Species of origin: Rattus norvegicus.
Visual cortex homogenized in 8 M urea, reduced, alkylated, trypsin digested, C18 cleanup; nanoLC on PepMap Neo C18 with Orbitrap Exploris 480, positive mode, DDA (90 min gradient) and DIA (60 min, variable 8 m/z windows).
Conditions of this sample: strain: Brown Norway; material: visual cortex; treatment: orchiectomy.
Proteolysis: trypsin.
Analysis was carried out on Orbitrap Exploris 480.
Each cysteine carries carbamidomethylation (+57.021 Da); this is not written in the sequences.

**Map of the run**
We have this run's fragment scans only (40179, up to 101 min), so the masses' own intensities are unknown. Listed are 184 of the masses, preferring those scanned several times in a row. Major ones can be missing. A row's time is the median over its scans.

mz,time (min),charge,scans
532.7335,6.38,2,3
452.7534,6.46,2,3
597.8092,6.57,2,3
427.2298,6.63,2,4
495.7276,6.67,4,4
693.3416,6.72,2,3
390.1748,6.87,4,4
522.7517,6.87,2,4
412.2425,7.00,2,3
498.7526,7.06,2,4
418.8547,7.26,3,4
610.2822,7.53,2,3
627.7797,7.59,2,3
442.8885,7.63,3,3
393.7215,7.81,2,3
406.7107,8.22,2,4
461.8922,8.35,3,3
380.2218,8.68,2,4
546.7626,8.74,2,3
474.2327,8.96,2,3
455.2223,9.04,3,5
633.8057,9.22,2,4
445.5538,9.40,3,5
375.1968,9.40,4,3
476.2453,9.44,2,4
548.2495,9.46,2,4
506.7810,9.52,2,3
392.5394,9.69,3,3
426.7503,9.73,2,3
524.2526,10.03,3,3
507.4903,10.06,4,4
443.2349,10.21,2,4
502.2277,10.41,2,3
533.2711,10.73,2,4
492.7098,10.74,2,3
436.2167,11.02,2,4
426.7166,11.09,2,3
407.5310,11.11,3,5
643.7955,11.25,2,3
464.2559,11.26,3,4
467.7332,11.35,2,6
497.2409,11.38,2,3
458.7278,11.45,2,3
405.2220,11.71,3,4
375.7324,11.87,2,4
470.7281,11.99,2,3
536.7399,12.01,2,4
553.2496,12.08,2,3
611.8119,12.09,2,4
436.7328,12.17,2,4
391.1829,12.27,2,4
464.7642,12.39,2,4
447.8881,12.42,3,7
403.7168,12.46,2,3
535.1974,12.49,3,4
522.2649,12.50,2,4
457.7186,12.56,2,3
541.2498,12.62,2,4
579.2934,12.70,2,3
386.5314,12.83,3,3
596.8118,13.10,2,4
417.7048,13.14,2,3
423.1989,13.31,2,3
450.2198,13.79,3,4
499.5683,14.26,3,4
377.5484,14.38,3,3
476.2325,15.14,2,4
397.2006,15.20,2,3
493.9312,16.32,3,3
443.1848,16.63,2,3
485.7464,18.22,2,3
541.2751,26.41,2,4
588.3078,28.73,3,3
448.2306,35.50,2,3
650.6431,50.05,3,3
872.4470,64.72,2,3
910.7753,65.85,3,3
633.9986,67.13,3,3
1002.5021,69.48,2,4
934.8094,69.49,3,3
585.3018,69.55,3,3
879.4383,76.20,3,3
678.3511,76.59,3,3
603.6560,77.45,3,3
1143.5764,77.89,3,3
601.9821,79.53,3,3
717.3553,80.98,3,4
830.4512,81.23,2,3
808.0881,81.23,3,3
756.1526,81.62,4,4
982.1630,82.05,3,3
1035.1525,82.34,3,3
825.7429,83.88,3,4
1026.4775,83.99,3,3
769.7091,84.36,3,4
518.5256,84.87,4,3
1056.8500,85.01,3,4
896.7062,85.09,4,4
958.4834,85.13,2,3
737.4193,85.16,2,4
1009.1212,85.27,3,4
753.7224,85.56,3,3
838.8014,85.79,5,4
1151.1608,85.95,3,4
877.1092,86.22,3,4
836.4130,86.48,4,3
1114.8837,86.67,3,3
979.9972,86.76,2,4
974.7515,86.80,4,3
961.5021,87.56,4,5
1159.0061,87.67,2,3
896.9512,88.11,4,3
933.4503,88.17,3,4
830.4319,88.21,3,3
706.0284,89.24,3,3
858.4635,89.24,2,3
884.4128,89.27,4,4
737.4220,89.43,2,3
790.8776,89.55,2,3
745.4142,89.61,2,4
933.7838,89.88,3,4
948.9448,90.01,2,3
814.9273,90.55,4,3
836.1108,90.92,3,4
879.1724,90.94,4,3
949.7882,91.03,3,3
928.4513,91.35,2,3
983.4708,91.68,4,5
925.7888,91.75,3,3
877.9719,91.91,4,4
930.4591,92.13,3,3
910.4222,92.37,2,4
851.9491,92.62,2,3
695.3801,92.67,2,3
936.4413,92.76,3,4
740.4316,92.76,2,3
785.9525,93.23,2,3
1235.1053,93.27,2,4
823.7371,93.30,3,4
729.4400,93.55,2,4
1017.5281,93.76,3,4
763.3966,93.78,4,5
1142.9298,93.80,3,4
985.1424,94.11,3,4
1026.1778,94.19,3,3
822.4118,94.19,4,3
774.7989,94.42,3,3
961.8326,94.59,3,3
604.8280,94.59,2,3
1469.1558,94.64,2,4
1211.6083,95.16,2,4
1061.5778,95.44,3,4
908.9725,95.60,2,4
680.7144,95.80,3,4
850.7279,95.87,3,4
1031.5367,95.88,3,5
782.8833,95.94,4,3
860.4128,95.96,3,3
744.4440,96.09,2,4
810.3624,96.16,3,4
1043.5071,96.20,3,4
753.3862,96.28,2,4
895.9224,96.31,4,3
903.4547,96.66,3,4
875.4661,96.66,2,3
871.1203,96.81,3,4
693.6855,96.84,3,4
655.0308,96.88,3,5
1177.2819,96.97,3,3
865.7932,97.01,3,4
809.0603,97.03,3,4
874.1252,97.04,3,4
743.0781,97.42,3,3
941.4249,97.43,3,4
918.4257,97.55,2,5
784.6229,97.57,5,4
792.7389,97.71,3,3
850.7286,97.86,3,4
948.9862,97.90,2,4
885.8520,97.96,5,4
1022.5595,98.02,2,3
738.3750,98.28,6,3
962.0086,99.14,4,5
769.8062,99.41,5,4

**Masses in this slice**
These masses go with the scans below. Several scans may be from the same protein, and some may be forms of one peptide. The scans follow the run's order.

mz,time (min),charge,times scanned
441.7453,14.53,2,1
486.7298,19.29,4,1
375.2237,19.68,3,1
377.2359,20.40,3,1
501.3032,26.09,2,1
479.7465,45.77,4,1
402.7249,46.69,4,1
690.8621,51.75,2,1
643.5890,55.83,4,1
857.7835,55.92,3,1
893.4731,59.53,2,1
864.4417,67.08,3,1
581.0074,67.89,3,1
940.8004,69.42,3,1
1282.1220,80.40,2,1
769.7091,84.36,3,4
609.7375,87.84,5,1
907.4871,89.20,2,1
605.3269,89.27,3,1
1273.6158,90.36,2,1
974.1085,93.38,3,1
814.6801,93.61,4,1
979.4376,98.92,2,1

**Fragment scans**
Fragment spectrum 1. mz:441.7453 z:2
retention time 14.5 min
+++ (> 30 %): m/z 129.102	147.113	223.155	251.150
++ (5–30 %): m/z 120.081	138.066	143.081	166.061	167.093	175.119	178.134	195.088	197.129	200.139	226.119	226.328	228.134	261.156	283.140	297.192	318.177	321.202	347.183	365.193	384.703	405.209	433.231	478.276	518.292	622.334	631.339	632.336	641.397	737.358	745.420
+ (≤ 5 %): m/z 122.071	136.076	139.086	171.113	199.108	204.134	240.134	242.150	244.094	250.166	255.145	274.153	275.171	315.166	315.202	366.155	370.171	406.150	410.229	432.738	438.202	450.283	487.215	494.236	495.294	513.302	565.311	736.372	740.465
Marked peaks:
129.102,y1-H2O
147.113,y1
200.139,int(LN-CO)
223.155,a2
228.134,int(LN)
251.150,b2
261.156,y2
274.153,b5-H2O++
315.166,int(NLS)
318.177,y3
347.183,b3-H2O
365.193,b3
405.209,y4
432.738,prec-H2O++
433.231,prec-NH3++
450.283,a4
478.276,b4
518.292,y5
565.311,b5
622.334,b6
632.336,y6
736.372,b7
745.420,y7
Match: HLNLSGNK
Chance of being right: 99%
Source protein: Acidic leucine-rich nuclear phosphoprotein 32 family member A (Anp32a, P49911)

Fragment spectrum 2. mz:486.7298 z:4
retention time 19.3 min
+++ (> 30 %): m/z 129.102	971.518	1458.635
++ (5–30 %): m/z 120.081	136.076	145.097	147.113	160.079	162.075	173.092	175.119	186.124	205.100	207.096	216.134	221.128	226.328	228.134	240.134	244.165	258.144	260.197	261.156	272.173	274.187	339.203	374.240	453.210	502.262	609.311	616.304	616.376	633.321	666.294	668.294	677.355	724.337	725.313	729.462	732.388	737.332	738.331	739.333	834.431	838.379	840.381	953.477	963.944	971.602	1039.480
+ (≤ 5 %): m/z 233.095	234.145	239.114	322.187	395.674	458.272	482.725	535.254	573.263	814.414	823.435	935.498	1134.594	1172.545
Marked peaks:
120.081,F immonium
175.119,y1
453.210,b7++
1039.480,y8
Match: QRPQEEHSFEESERR
Chance of being right: 60%
Runners-up: something unlisted, 40%
Source protein: Large ribosomal subunit protein mL40 (Mrpl40, P83565), if the peptide is right

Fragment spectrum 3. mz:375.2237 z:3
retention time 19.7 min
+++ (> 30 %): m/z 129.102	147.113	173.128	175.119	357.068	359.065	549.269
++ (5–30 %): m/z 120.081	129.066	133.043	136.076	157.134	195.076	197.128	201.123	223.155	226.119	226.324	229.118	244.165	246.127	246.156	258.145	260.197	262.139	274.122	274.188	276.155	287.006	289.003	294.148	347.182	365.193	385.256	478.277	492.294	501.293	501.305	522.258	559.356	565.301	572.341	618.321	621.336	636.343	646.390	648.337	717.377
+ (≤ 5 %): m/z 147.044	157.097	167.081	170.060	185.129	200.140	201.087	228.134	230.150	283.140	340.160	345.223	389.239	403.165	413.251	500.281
Against scan 1, the neutral mass is about 241.17 Da heavier. The peaks in common include scan 1's b3, b4 and y1. Moved by the same mass: that scan's y3 to 559.356 (y5 here), y4 to 646.390 (y6 here).
Marked peaks:
129.102,y1-H2O
147.113,y1
223.155,a2
260.197,y2
347.182,b3-H2O
365.193,b3
478.277,b4
559.356,y5
646.390,y6
Match: HLNLSGNKIK
Chance of being right: 98%
Source protein: Acidic leucine-rich nuclear phosphoprotein 32 family member A (Anp32a, P49911)

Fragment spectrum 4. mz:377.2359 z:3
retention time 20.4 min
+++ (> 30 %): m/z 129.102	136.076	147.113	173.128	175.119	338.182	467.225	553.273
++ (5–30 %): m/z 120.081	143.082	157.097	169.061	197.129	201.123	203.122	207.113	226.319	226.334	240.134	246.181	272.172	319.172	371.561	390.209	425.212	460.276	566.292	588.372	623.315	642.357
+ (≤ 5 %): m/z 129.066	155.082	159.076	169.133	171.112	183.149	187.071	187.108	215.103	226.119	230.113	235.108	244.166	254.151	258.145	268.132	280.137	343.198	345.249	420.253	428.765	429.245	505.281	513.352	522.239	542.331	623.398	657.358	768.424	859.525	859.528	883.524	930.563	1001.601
Marked peaks:
129.102,y1-H2O
147.113,y1
173.128,y3++
230.113,int(AAS)
246.181,y2
254.151,b3-NH3
343.198,int(KDV)
345.249,y3
371.561,prec-NH3+++
429.245,b5
460.276,y4
542.331,b6
588.372,y5
768.424,b8-NH3
859.525,y8
930.563,y9
1001.601,y10
Match: KAASALKDVVK
Chance of being right: 99%
Source protein: Protein disulfide-isomerase A6 (Pdia6, Q63081)

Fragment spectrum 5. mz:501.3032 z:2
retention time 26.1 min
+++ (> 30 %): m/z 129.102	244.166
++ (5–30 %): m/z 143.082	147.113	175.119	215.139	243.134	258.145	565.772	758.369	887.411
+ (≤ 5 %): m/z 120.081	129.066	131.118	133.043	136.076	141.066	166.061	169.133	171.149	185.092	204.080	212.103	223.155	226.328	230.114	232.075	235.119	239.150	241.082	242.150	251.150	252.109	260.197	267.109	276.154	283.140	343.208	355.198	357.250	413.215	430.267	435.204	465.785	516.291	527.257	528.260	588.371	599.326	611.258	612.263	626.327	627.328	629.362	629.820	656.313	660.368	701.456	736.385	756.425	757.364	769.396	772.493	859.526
Against scan 4, this peptide measures about 128.09 Da lighter. The peaks in common include scan 4's y1, y5 and y8.
Marked peaks:
129.102,y1-H2O
143.082,b2
147.113,y1
212.103,b3-H2O
230.114,b3
283.140,b4-H2O
430.267,y8++
465.785,y9++
588.371,y5
701.456,y6
756.425,b8
772.493,y7
859.526,y8
Match: AASALKDVVK
Chance of being right: 90%
Source protein: Protein disulfide-isomerase A6 (Pdia6, Q63081)

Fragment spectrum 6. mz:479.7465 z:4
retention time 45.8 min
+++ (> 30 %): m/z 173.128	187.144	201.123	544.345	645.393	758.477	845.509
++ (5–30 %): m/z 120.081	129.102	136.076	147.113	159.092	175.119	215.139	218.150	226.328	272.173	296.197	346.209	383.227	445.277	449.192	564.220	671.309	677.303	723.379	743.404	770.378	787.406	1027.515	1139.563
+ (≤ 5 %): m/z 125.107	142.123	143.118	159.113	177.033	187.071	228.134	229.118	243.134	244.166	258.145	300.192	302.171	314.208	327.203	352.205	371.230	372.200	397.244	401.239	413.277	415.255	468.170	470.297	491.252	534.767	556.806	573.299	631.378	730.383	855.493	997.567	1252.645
Marked peaks:
175.119,y1
372.200,b3
449.192,y3
564.220,y4
671.309,b6
677.303,y5
770.378,b7
1027.515,b9
Match: NRTPSDVKELVLDNCR
Chance of being right: 90%
Source protein: Acidic leucine-rich nuclear phosphoprotein 32 family member A (Anp32a, P49911)
Looks chimeric with: LSITVVQAK (2+), giving y1 147.113, b2 201.123, y2 218.150, b3 314.208, y3 346.209, b4 415.255, y4 445.277, y5 544.345, y6 645.393, y7 758.477, y8 845.509

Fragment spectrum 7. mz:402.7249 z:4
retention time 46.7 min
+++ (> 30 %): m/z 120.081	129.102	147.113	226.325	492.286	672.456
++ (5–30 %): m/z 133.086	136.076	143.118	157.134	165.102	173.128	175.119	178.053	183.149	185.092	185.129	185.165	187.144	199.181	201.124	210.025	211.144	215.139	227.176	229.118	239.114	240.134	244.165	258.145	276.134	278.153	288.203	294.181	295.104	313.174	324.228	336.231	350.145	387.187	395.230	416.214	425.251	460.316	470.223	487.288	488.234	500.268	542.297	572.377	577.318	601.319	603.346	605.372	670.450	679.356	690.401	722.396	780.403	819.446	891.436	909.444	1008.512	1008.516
Marked peaks:
120.081,F immonium
129.102,y1-H2O
147.113,y1
211.144,b2-NH3
294.181,y2
395.230,y3
487.288,b5
542.297,y4
679.356,y5
780.403,y6
891.436,y7-H2O
909.444,y7
1008.516,y8
Match: VKTTGIVETHFTFK
Chance of being right: 99%
Source protein: Guanine nucleotide-binding protein G(o) subunit alpha (Gnao1, P59215) (or a close relative)

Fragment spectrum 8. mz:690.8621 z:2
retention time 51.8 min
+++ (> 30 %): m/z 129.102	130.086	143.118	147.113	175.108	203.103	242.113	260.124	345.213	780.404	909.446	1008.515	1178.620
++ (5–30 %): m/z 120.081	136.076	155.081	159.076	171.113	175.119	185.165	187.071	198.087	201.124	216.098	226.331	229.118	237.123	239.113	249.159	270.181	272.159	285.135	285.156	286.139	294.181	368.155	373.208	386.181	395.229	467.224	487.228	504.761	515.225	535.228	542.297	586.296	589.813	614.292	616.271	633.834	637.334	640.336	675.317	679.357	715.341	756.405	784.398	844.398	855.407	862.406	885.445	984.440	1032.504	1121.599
Compared with scan 7, this peptide measures about 227.16 Da lighter. Shared peaks include scan 7's y1, y2, y3, y4, y5, y6, y7 and y8. Shifted by that mass: that scan's b5 to 260.124 (b3 here).
Marked peaks:
120.081,F immonium
129.102,y1-H2O
130.086,y1-NH3
143.118,int(GI-CO)
147.113,y1
159.076,int(TG)
171.113,int(GI)
175.108,a2
201.124,int(VE-CO)
203.103,b2
229.118,int(VE)
239.113,int(TH)
242.113,b3-H2O
260.124,b3
270.181,int(GIV)
272.159,int(TGI)
285.135,int(HF)
294.181,y2
345.213,a4
368.155,int(ETH)
373.208,b4
386.181,int(THF)
395.229,y3
467.224,int(VETH)
487.228,int(THFT)
504.761,y8++
515.225,int(ETHF)
542.297,y4
589.813,y10++
640.336,y11++
679.357,y5
780.404,y6
909.446,y7
1008.515,y8
1121.599,y9
1178.620,y10
Match: TTGIVETHFTFK
Chance of being right: 99%
Source protein: Guanine nucleotide-binding protein G(o) subunit alpha (Gnao1, P59215) (or a close relative)

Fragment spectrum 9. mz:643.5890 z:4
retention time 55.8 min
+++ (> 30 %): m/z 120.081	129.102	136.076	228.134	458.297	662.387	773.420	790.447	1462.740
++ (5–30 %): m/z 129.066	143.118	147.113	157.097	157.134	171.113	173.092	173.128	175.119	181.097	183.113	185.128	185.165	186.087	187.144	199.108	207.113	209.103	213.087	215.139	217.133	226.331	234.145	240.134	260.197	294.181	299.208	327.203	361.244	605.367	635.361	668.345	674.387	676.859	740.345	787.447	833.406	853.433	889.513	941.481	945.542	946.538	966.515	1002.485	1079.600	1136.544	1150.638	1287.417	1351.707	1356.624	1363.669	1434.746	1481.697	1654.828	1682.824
Marked peaks:
120.081,F immonium
129.066,int(GA)
129.102,a2
136.076,Y immonium
143.118,int(AV-CO)
147.113,y1
157.097,b2
171.113,int(AV)
181.097,int(PT-H2O)
186.087,int(NA)
187.144,int(TI-CO)
199.108,int(PT)
215.139,int(TI)
228.134,b3
260.197,y2
294.181,y5-H2O++
299.208,a4
327.203,b4
361.244,y3
458.297,y4
605.367,y5
662.387,y6
773.420,y7-NH3
790.447,y7
833.406,b17-NH3++
889.513,y8
946.538,y9
1351.707,y13
1434.746,a15
1462.740,b15
1654.828,a17
1682.824,b17
Match: VGAVNADKHQSLGGQYGVQGFPTIK
Chance of being right: 99%
Source protein: Protein disulfide-isomerase A6 (Pdia6, Q63081)
Looks chimeric with: HALIIYDDLSK (2+), giving b2 209.103, y2 234.145, y6 740.345, y7 853.433, y8 966.515, y9 1079.600, y10 1150.638

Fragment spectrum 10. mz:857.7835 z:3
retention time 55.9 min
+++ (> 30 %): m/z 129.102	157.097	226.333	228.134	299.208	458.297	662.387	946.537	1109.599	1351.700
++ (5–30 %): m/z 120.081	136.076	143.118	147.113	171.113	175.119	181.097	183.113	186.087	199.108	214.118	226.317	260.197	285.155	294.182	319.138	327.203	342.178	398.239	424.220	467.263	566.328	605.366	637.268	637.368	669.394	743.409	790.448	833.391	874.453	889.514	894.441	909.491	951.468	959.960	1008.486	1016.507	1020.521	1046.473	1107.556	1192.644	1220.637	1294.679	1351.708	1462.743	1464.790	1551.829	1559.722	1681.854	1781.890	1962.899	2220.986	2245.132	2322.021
Same neutral mass as scan 9, at another charge and at about the same time. The peaks in common include that scan's y2, y4, y5, y6, y7, y8, y9 and y13.
Marked peaks:
120.081,F immonium
129.102,a2
136.076,Y immonium
143.118,int(AV-CO)
147.113,y1
157.097,b2
171.113,int(AV)
181.097,int(PT-H2O)
186.087,int(NA)
199.108,int(PT)
214.118,int(VN)
228.134,b3
260.197,y2
285.155,int(AVN)
294.182,y5-H2O++
299.208,a4
327.203,b4
342.178,int(GAVN)
424.220,b5-NH3
458.297,y4
605.366,y5
662.387,y6
790.448,y7
874.453,b9-H2O
889.514,y8
946.537,y9
1020.521,b10
1107.556,b11
1109.599,y10
1192.644,a12
1220.637,b12
1294.679,y12
1351.700,y13
1462.743,b15
1464.790,y14
1551.829,y15
1781.890,b18
2245.132,y21
Match: VGAVNADKHQSLGGQYGVQGFPTIK
Chance of being right: 99%
Source protein: Protein disulfide-isomerase A6 (Pdia6, Q63081)

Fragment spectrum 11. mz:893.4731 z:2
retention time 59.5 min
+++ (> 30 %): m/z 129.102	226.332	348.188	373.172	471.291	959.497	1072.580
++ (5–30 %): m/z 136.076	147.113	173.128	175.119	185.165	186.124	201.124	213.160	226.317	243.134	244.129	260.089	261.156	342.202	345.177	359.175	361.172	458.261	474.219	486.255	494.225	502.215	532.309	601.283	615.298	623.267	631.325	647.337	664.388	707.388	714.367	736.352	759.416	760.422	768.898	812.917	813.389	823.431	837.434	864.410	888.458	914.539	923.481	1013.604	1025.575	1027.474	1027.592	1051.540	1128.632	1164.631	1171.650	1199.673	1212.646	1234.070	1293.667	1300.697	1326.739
Marked peaks:
129.102,y1-H2O
147.113,y1
173.128,a2
201.124,b2
260.089,int(SGD)
342.202,int(LEV)
345.177,a4
373.172,b4
458.261,a5
471.291,y4
486.255,b5
615.298,b6
631.325,y5
707.388,y12++
714.367,b7
759.416,y6
888.458,y7
959.497,y8
1072.580,y9
1171.650,y10
1300.697,y11
Match: ISGDLEVLAEKCPNLK
Chance of being right: 95%
Source protein: Acidic leucine-rich nuclear phosphoprotein 32 family member A (Anp32a, P49911)

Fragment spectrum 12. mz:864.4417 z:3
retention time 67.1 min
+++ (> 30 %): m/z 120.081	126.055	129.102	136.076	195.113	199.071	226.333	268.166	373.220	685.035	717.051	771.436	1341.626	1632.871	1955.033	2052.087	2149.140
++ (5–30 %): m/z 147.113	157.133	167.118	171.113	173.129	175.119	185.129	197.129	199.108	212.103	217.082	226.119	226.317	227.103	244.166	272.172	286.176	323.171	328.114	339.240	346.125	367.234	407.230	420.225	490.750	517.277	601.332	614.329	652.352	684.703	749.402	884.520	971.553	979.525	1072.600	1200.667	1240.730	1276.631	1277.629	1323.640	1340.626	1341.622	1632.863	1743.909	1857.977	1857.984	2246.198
Marked peaks:
167.118,int(PP-CO)
171.113,int(IG)
175.119,y1
195.113,int(PP)
199.071,b2-H2O
199.108,int(PT)
217.082,b2
226.119,int(PQ)
227.103,int(EP)
272.172,y2
323.171,int(PPQ)
328.114,b3-H2O
346.125,b3
373.220,y3
420.225,int(PPPQ)
517.277,int(PPPPQ)
601.332,y5
614.329,int(PPPPPQ)
749.402,y21+++
771.436,y7
884.520,y8
971.553,y9
1072.600,y10
1200.667,y11
1632.871,y15
1743.909,y16-NH3
1857.984,y17
1955.033,y18
2052.087,y19
2149.140,y20
2246.198,y21
Match: [+42.0106]-SSEPPPPPQPPTHQTSIGLLDTPR
Chance of being right: 99%
Source protein: Calcium-regulated heat stable protein 1 (Carhsp1, Q9WU49)

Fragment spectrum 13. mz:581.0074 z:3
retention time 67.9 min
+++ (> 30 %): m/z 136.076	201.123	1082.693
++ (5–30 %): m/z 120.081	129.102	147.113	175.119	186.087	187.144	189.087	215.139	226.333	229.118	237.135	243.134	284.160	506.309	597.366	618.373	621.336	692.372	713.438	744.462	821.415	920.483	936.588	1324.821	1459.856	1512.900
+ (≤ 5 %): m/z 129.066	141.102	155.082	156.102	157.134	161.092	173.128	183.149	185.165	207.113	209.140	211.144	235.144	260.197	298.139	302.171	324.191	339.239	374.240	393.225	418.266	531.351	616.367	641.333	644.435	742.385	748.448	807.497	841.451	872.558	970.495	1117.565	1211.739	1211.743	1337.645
Marked peaks:
129.102,y1-H2O
147.113,y1
161.092,int(ST-CO)
183.149,int(PL-CO)
187.144,int(TI-CO)
189.087,int(ST)
201.123,a2
211.144,int(PL)
215.139,int(TI)
229.118,b2
243.134,int(IE)
260.197,y2
284.160,int(LST-H2O)
298.139,b3-H2O
302.171,int(LST)
339.239,int(PLK)
374.240,y3
597.366,y10-H2O++
616.367,y5
713.438,y12++
744.462,y6
872.558,y7
1082.693,y9
1211.739,y10
1324.821,y11
1512.900,y13
Match: DLSTIEPLKKLENLK
Chance of being right: 99%
Source protein: Acidic leucine-rich nuclear phosphoprotein 32 family member A (Anp32a, P49911)

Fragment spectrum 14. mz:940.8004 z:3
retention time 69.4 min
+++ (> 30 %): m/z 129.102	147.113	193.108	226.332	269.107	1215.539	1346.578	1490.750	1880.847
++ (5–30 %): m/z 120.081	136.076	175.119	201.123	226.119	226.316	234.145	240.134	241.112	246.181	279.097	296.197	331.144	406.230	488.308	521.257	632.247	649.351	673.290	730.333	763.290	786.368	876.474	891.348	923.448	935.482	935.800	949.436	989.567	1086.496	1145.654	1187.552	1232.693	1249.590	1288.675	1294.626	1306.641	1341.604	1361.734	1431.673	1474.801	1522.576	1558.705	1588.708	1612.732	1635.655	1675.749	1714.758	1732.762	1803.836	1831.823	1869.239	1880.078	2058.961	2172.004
Marked peaks:
129.102,y1-H2O
136.076,Y immonium
147.113,y1
234.145,y2
406.230,y4
521.257,y5
649.351,y6
673.290,b6
730.333,b12++
786.368,b7
876.474,y8
949.436,b8
989.567,y9
1086.496,b9
1145.654,y11
1187.552,a10
1215.539,b10
1232.693,y12
1346.578,b11
1361.734,y13
1474.801,y14
1588.708,b13
1675.749,b14
1714.758,b15-H2O
1732.762,b15
1803.836,a16
1831.823,b16
2058.961,b18
Match: TREGNDLYHEMIESGVINLKDATSK
Chance of being right: 99%
Source protein: ATP synthase F(1) complex catalytic subunit beta, mitochondrial (Atp5f1b, P10719)
Looks chimeric with: HMSEFMQCNLDELVK (2+), giving y2 246.181, b2 269.107, y4 488.308, b5 632.247, b6 763.290, b7 891.348, y10 1249.590, b12 1522.576, y13 1612.732, b13 1635.655

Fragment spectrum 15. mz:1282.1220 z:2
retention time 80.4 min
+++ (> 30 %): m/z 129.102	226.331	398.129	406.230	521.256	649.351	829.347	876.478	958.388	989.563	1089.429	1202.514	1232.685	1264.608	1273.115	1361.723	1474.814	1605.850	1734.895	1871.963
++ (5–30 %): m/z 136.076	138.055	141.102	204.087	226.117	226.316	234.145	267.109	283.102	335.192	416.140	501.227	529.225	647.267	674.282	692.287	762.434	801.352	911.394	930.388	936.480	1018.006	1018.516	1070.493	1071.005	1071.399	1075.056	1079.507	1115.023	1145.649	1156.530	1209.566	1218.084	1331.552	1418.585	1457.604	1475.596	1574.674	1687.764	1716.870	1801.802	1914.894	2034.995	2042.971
Compared with scan 14, this peptide measures about 257.15 Da lighter. Recurring here: that scan's y5, y6, y8, y9, y11, y12, y13 and y14. Moved by the same mass: scan 14's b6 to 416.140 (b4 here), b7 to 529.225 (b5 here), b8 to 692.287 (b6 here), b9 to 829.347 (b7 here), b10 to 958.388 (b8 here).
Marked peaks:
129.102,y1-H2O
136.076,Y immonium
234.145,y2
267.109,int(HE)
283.102,b3-H2O
335.192,y3
398.129,b4-H2O
406.230,y4
416.140,b4
501.227,a5
521.256,y5
529.225,b5
649.351,y6
674.282,b6-H2O
692.287,b6
762.434,y7
801.352,a7
829.347,b7
876.478,y8
930.388,a8
936.480,y17++
958.388,b8
989.563,y9
1018.006,y18++
1018.516,y18++ 13C
1070.493,b19-H2O++
1071.005,b19-NH3++
1079.507,b19++
1089.429,b9
1115.023,b20++
1145.649,y11
1202.514,b10
1232.685,y12
1273.115,prec-H2O++
1331.552,b11
1361.723,y13
1418.585,b12
1457.604,b13-H2O
1474.814,y14
1475.596,b13
1574.674,b14
1605.850,y15
1687.764,b15
1716.870,y16-H2O
1734.895,y16
1801.802,b16
1871.963,y17
1914.894,b17
2034.995,y18
2042.971,b18
Match: EGNDLYHEMIESGVINLKDATSK
Chance of being right: 98%
Source protein: ATP synthase F(1) complex catalytic subunit beta, mitochondrial (Atp5f1b, P10719)

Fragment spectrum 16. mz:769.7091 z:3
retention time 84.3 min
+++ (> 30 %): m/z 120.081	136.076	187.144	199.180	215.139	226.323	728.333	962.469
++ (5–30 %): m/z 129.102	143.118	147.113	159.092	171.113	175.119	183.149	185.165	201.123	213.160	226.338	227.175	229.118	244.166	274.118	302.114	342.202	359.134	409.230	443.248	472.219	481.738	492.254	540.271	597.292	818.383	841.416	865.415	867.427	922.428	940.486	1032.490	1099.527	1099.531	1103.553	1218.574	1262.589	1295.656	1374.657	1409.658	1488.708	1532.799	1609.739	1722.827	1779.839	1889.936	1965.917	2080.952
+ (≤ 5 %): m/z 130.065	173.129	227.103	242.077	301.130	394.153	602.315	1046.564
Marked peaks: no ion series assigned
Match: unknown

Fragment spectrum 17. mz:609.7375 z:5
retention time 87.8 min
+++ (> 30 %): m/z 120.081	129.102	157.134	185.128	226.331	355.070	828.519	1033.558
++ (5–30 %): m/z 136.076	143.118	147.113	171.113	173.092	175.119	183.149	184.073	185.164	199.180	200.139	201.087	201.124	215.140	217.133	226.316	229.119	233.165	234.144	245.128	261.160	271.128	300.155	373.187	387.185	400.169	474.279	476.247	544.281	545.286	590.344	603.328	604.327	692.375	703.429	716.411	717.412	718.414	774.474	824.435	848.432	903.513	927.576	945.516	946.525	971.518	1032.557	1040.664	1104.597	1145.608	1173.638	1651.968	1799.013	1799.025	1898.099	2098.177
Marked peaks:
120.081,F immonium
129.102,y1-H2O
147.113,y1
233.165,a2
261.160,b2
300.155,int(VAE)
373.187,int(QPF)
476.247,b4
828.519,y7
848.432,b7
927.576,y8
1040.664,y9
1651.968,y15
1799.025,y16
1898.099,y17
2098.177,y19
Match: FLSQPFQVAEVFTGHMGKLVPLKETIK
Chance of being right: 90%
Source protein: ATP synthase F(1) complex catalytic subunit beta, mitochondrial (Atp5f1b, P10719)
Looks chimeric with: LASDLLEWIR (2+), giving y1 175.119, b2 185.128, b4 387.185, y3 474.279, y4 603.328, y5 716.411

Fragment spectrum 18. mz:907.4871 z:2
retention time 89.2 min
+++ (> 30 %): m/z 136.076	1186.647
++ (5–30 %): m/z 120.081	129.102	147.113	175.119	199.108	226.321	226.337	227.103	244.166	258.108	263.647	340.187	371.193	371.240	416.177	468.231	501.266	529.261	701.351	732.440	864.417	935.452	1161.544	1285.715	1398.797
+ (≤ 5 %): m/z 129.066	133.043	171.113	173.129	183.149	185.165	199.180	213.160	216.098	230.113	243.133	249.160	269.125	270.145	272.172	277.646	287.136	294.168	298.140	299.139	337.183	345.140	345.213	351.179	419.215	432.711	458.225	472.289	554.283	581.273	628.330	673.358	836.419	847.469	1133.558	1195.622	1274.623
Marked peaks:
120.081,F immonium
175.119,y1
269.125,b3-H2O
287.136,b3
340.187,int(PIE)
345.140,int(SQE)
371.193,int(QEL)
371.240,y3
416.177,b4
458.225,int(SQEL)
472.289,y4
501.266,a5
529.261,b5
628.330,b6
732.440,y6
847.469,y7
1186.647,y10
1285.715,y11
1398.797,y12
Match: ASQELVPIEDFITPVR
Chance of being right: 99%
Source protein: Large ribosomal subunit protein mL40 (Mrpl40, P83565)

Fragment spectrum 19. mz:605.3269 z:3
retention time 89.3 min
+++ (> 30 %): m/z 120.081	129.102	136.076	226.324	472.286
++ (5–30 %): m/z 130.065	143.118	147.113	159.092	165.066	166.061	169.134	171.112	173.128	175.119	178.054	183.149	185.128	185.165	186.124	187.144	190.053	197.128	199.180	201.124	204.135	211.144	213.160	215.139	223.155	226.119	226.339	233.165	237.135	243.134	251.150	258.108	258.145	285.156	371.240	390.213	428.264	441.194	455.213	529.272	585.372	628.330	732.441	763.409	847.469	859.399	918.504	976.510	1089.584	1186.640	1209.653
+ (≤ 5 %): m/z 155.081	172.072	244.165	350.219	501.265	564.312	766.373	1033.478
The same neutral mass as scan 18, in a different charge state and at about the same time. The peaks in common include that scan's b6, y1, y3, y4, y6, y7 and y10.
Marked peaks:
120.081,F immonium
175.119,y1
186.124,y3++
371.240,y3
455.213,int(PIED)
472.286,y4
585.372,y5
628.330,b6
732.441,y6
847.469,y7
976.510,y8
1089.584,y9
1186.640,y10
Match: ASQELVPIEDFITPVR
Chance of being right: 99%
Source protein: Large ribosomal subunit protein mL40 (Mrpl40, P83565)

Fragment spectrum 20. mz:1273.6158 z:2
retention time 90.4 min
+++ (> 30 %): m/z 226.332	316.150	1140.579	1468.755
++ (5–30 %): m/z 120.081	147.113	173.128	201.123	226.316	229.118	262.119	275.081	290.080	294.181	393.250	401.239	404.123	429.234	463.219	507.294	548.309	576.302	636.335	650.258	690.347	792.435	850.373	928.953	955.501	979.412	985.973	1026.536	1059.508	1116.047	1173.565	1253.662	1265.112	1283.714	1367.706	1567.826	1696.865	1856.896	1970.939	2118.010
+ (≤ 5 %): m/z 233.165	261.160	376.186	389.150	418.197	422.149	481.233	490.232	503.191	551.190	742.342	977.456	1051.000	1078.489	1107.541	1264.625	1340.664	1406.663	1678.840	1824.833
Marked peaks:
120.081,F immonium
147.113,y1
173.128,a2
201.123,b2
229.118,int(LD)
233.165,int(LF-CO)
261.160,int(LF)
262.119,int(FN)
275.081,int(NC)
290.080,int(CE)
294.181,y2
316.150,b3
376.186,int(DLF)
389.150,int(CEV)
393.250,y3
401.239,a4
404.123,int(NCE)
422.149,int(FNC)
429.234,b4
490.232,int(DLFN)
503.191,int(NCEV)
507.294,y4
548.309,a5
551.190,int(FNCE)
576.302,b5
636.335,y5
690.347,b6
792.435,y6
850.373,b7
928.953,y15++
955.501,y7
977.456,y16-NH3++
979.412,b8
985.973,y16++
1026.536,y8
1051.000,y17-NH3++
1059.508,y17++
1078.489,b9
1107.541,y18-NH3++
1116.047,y18++
1140.579,y9
1173.565,y19++
1253.662,y10
1264.625,prec-H2O++
1265.112,prec-NH3++
1367.706,y11
1406.663,b12
1468.755,y12
1567.826,y13
1678.840,y14-H2O
1696.865,y14
1856.896,y15
1970.939,y16
2118.010,y17
Match: SLDLFNCEVTNLNAYRENVFK
Chance of being right: 99%
Source protein: Acidic leucine-rich nuclear phosphoprotein 32 family member A (Anp32a, P49911)

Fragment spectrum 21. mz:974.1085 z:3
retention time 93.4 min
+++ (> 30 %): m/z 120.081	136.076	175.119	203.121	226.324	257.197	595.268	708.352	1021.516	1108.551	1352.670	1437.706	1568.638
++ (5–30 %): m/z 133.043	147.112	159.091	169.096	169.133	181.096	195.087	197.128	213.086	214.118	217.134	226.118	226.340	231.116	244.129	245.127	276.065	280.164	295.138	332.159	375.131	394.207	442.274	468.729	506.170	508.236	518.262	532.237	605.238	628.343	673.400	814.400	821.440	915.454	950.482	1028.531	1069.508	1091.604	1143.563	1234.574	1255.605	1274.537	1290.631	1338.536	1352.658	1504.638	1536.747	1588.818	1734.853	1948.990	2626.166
Marked peaks:
120.081,F immonium
133.043,C(cam) immonium
175.119,y1
203.121,a2
231.116,b2
332.159,int(PFS)
375.131,int(VCD)
506.170,b4
508.236,y4
532.237,int(PFSAE)
595.268,y5
605.238,b5
708.352,y6
821.440,y7
950.482,y8
1021.516,y9
1108.551,y10
1255.605,y11
1338.536,b11
1352.670,y12
1504.638,b13-CH4SO
1568.638,b13
Match: MVCDVVSRM[+15.9949]EDTEPFSAELLSAMMR
Chance of being right: 99%
Source protein: Guanine nucleotide-binding protein G(o) subunit alpha (Gnao1, P59215)
Looks chimeric with: VNPTVFFDITADGEPLGR (2+), giving b2 214.118, y4 442.274, y6 628.343, y8 814.400, y9 915.454, y10 1028.531, y11 1143.563, y12 1290.631, y13 1437.706

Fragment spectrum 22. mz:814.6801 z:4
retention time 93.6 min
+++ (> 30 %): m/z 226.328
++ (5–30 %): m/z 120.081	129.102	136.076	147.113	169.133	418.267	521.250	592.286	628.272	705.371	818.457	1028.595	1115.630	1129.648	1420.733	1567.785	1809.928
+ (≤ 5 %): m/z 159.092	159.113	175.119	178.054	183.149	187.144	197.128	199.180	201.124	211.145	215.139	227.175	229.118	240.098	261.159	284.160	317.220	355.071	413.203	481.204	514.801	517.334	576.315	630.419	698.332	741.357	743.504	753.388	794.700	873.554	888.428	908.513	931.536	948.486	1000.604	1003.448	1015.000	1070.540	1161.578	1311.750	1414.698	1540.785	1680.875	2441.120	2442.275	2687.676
Marked peaks:
120.081,F immonium
129.102,y1-H2O
147.113,y1
159.113,y3++
201.124,y4-NH3++
317.220,y3
418.267,y4
517.334,y5
576.315,b5
630.419,y6
743.504,y7
1000.604,y9
1129.648,y10
1420.733,b13
1567.785,b14
1680.875,b15
1809.928,b16
Match: TKQFAPIHAEAPEFIEMSVEQEILVTGIK
Chance of being right: 90%
Source protein: ATP synthase F(1) complex catalytic subunit beta, mitochondrial (Atp5f1b, P10719)

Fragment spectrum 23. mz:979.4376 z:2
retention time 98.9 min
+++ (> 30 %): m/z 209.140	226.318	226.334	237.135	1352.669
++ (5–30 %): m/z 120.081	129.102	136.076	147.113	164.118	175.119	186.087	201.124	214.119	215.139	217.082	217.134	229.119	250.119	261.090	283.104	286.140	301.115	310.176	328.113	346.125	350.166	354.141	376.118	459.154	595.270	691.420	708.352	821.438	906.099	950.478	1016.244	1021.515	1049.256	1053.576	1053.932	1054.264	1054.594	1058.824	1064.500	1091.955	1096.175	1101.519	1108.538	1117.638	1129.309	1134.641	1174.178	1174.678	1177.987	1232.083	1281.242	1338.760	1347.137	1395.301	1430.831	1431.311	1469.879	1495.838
Against scan 21, this peptide measures about 962.44 Da lighter. Shared peaks include that scan's y1, y5, y6, y7, y8, y9, y10 and y12.
Marked peaks:
120.081,F immonium
175.119,y1
261.090,b2
328.113,int(EDT-H2O)
346.125,int(EDT)
376.118,b3
459.154,b4-H2O
595.270,y5
708.352,y6
821.438,y7
950.478,y8
1021.515,y9
1108.538,y10
1352.669,y12
Match: MEDTEPFSAELLSAMMR
Chance of being right: 99%
Source protein: Guanine nucleotide-binding protein G(o) subunit alpha (Gnao1, P59215)

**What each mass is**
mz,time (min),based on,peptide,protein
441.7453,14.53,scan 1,HLNLSGNK,Anp32a
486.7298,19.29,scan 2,QRPQEEHSFEESERR (uncertain),"Mrpl40, if the peptide is right"
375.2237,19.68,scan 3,HLNLSGNKIK,Anp32a
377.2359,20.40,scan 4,KAASALKDVVK,Pdia6
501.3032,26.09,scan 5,AASALKDVVK,Pdia6
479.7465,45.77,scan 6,NRTPSDVKELVLDNCR,Anp32a
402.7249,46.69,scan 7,VKTTGIVETHFTFK,Gnao1 (or a close relative)
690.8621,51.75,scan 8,TTGIVETHFTFK,Gnao1 (or a close relative)
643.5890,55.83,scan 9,VGAVNADKHQSLGGQYGVQGFPTIK,Pdia6
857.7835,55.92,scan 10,VGAVNADKHQSLGGQYGVQGFPTIK,Pdia6
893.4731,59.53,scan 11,ISGDLEVLAEKCPNLK,Anp32a
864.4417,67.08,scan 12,[+42.0106]-SSEPPPPPQPPTHQTSIGLLDTPR,Carhsp1
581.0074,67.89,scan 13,DLSTIEPLKKLENLK,Anp32a
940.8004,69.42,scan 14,TREGNDLYHEMIESGVINLKDATSK,Atp5f1b
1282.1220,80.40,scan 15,EGNDLYHEMIESGVINLKDATSK,Atp5f1b
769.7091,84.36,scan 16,unknown,-
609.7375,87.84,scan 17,FLSQPFQVAEVFTGHMGKLVPLKETIK,Atp5f1b
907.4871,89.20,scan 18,ASQELVPIEDFITPVR,Mrpl40
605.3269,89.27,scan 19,ASQELVPIEDFITPVR,Mrpl40
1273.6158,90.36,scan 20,SLDLFNCEVTNLNAYRENVFK,Anp32a
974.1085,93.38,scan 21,MVCDVVSRM[+15.9949]EDTEPFSAELLSAMMR,Gnao1
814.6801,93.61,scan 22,TKQFAPIHAEAPEFIEMSVEQEILVTGIK,Atp5f1b
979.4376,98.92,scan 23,MEDTEPFSAELLSAMMR,Gnao1

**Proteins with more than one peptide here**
- Scans 1, 3, 6, 11, 13 and 20: 6 peptides of Acidic leucine-rich nuclear phosphoprotein 32 family member A (Anp32a, P49911). These scans cover residues 13-28 and 76-137 of its 247 residues.
- Scans 4, 5, 9 and 10: 3 peptides of Protein disulfide-isomerase A6 (Pdia6, Q63081). These scans cover residues 67-102 of its 440 residues.
- Scans 7, 8, 21 and 23: 4 peptides of Guanine nucleotide-binding protein G(o) subunit alpha (Gnao1, P59215). These scans cover residues 106-130 and 180-193 of its 354 residues. 2 of the peptides could also come from a close relative.
- Scans 14, 15, 17 and 22: 4 peptides of ATP synthase F(1) complex catalytic subunit beta, mitochondrial (Atp5f1b, P10719). These scans cover residues 160-188, 240-264 and 463-489 of its 529 residues.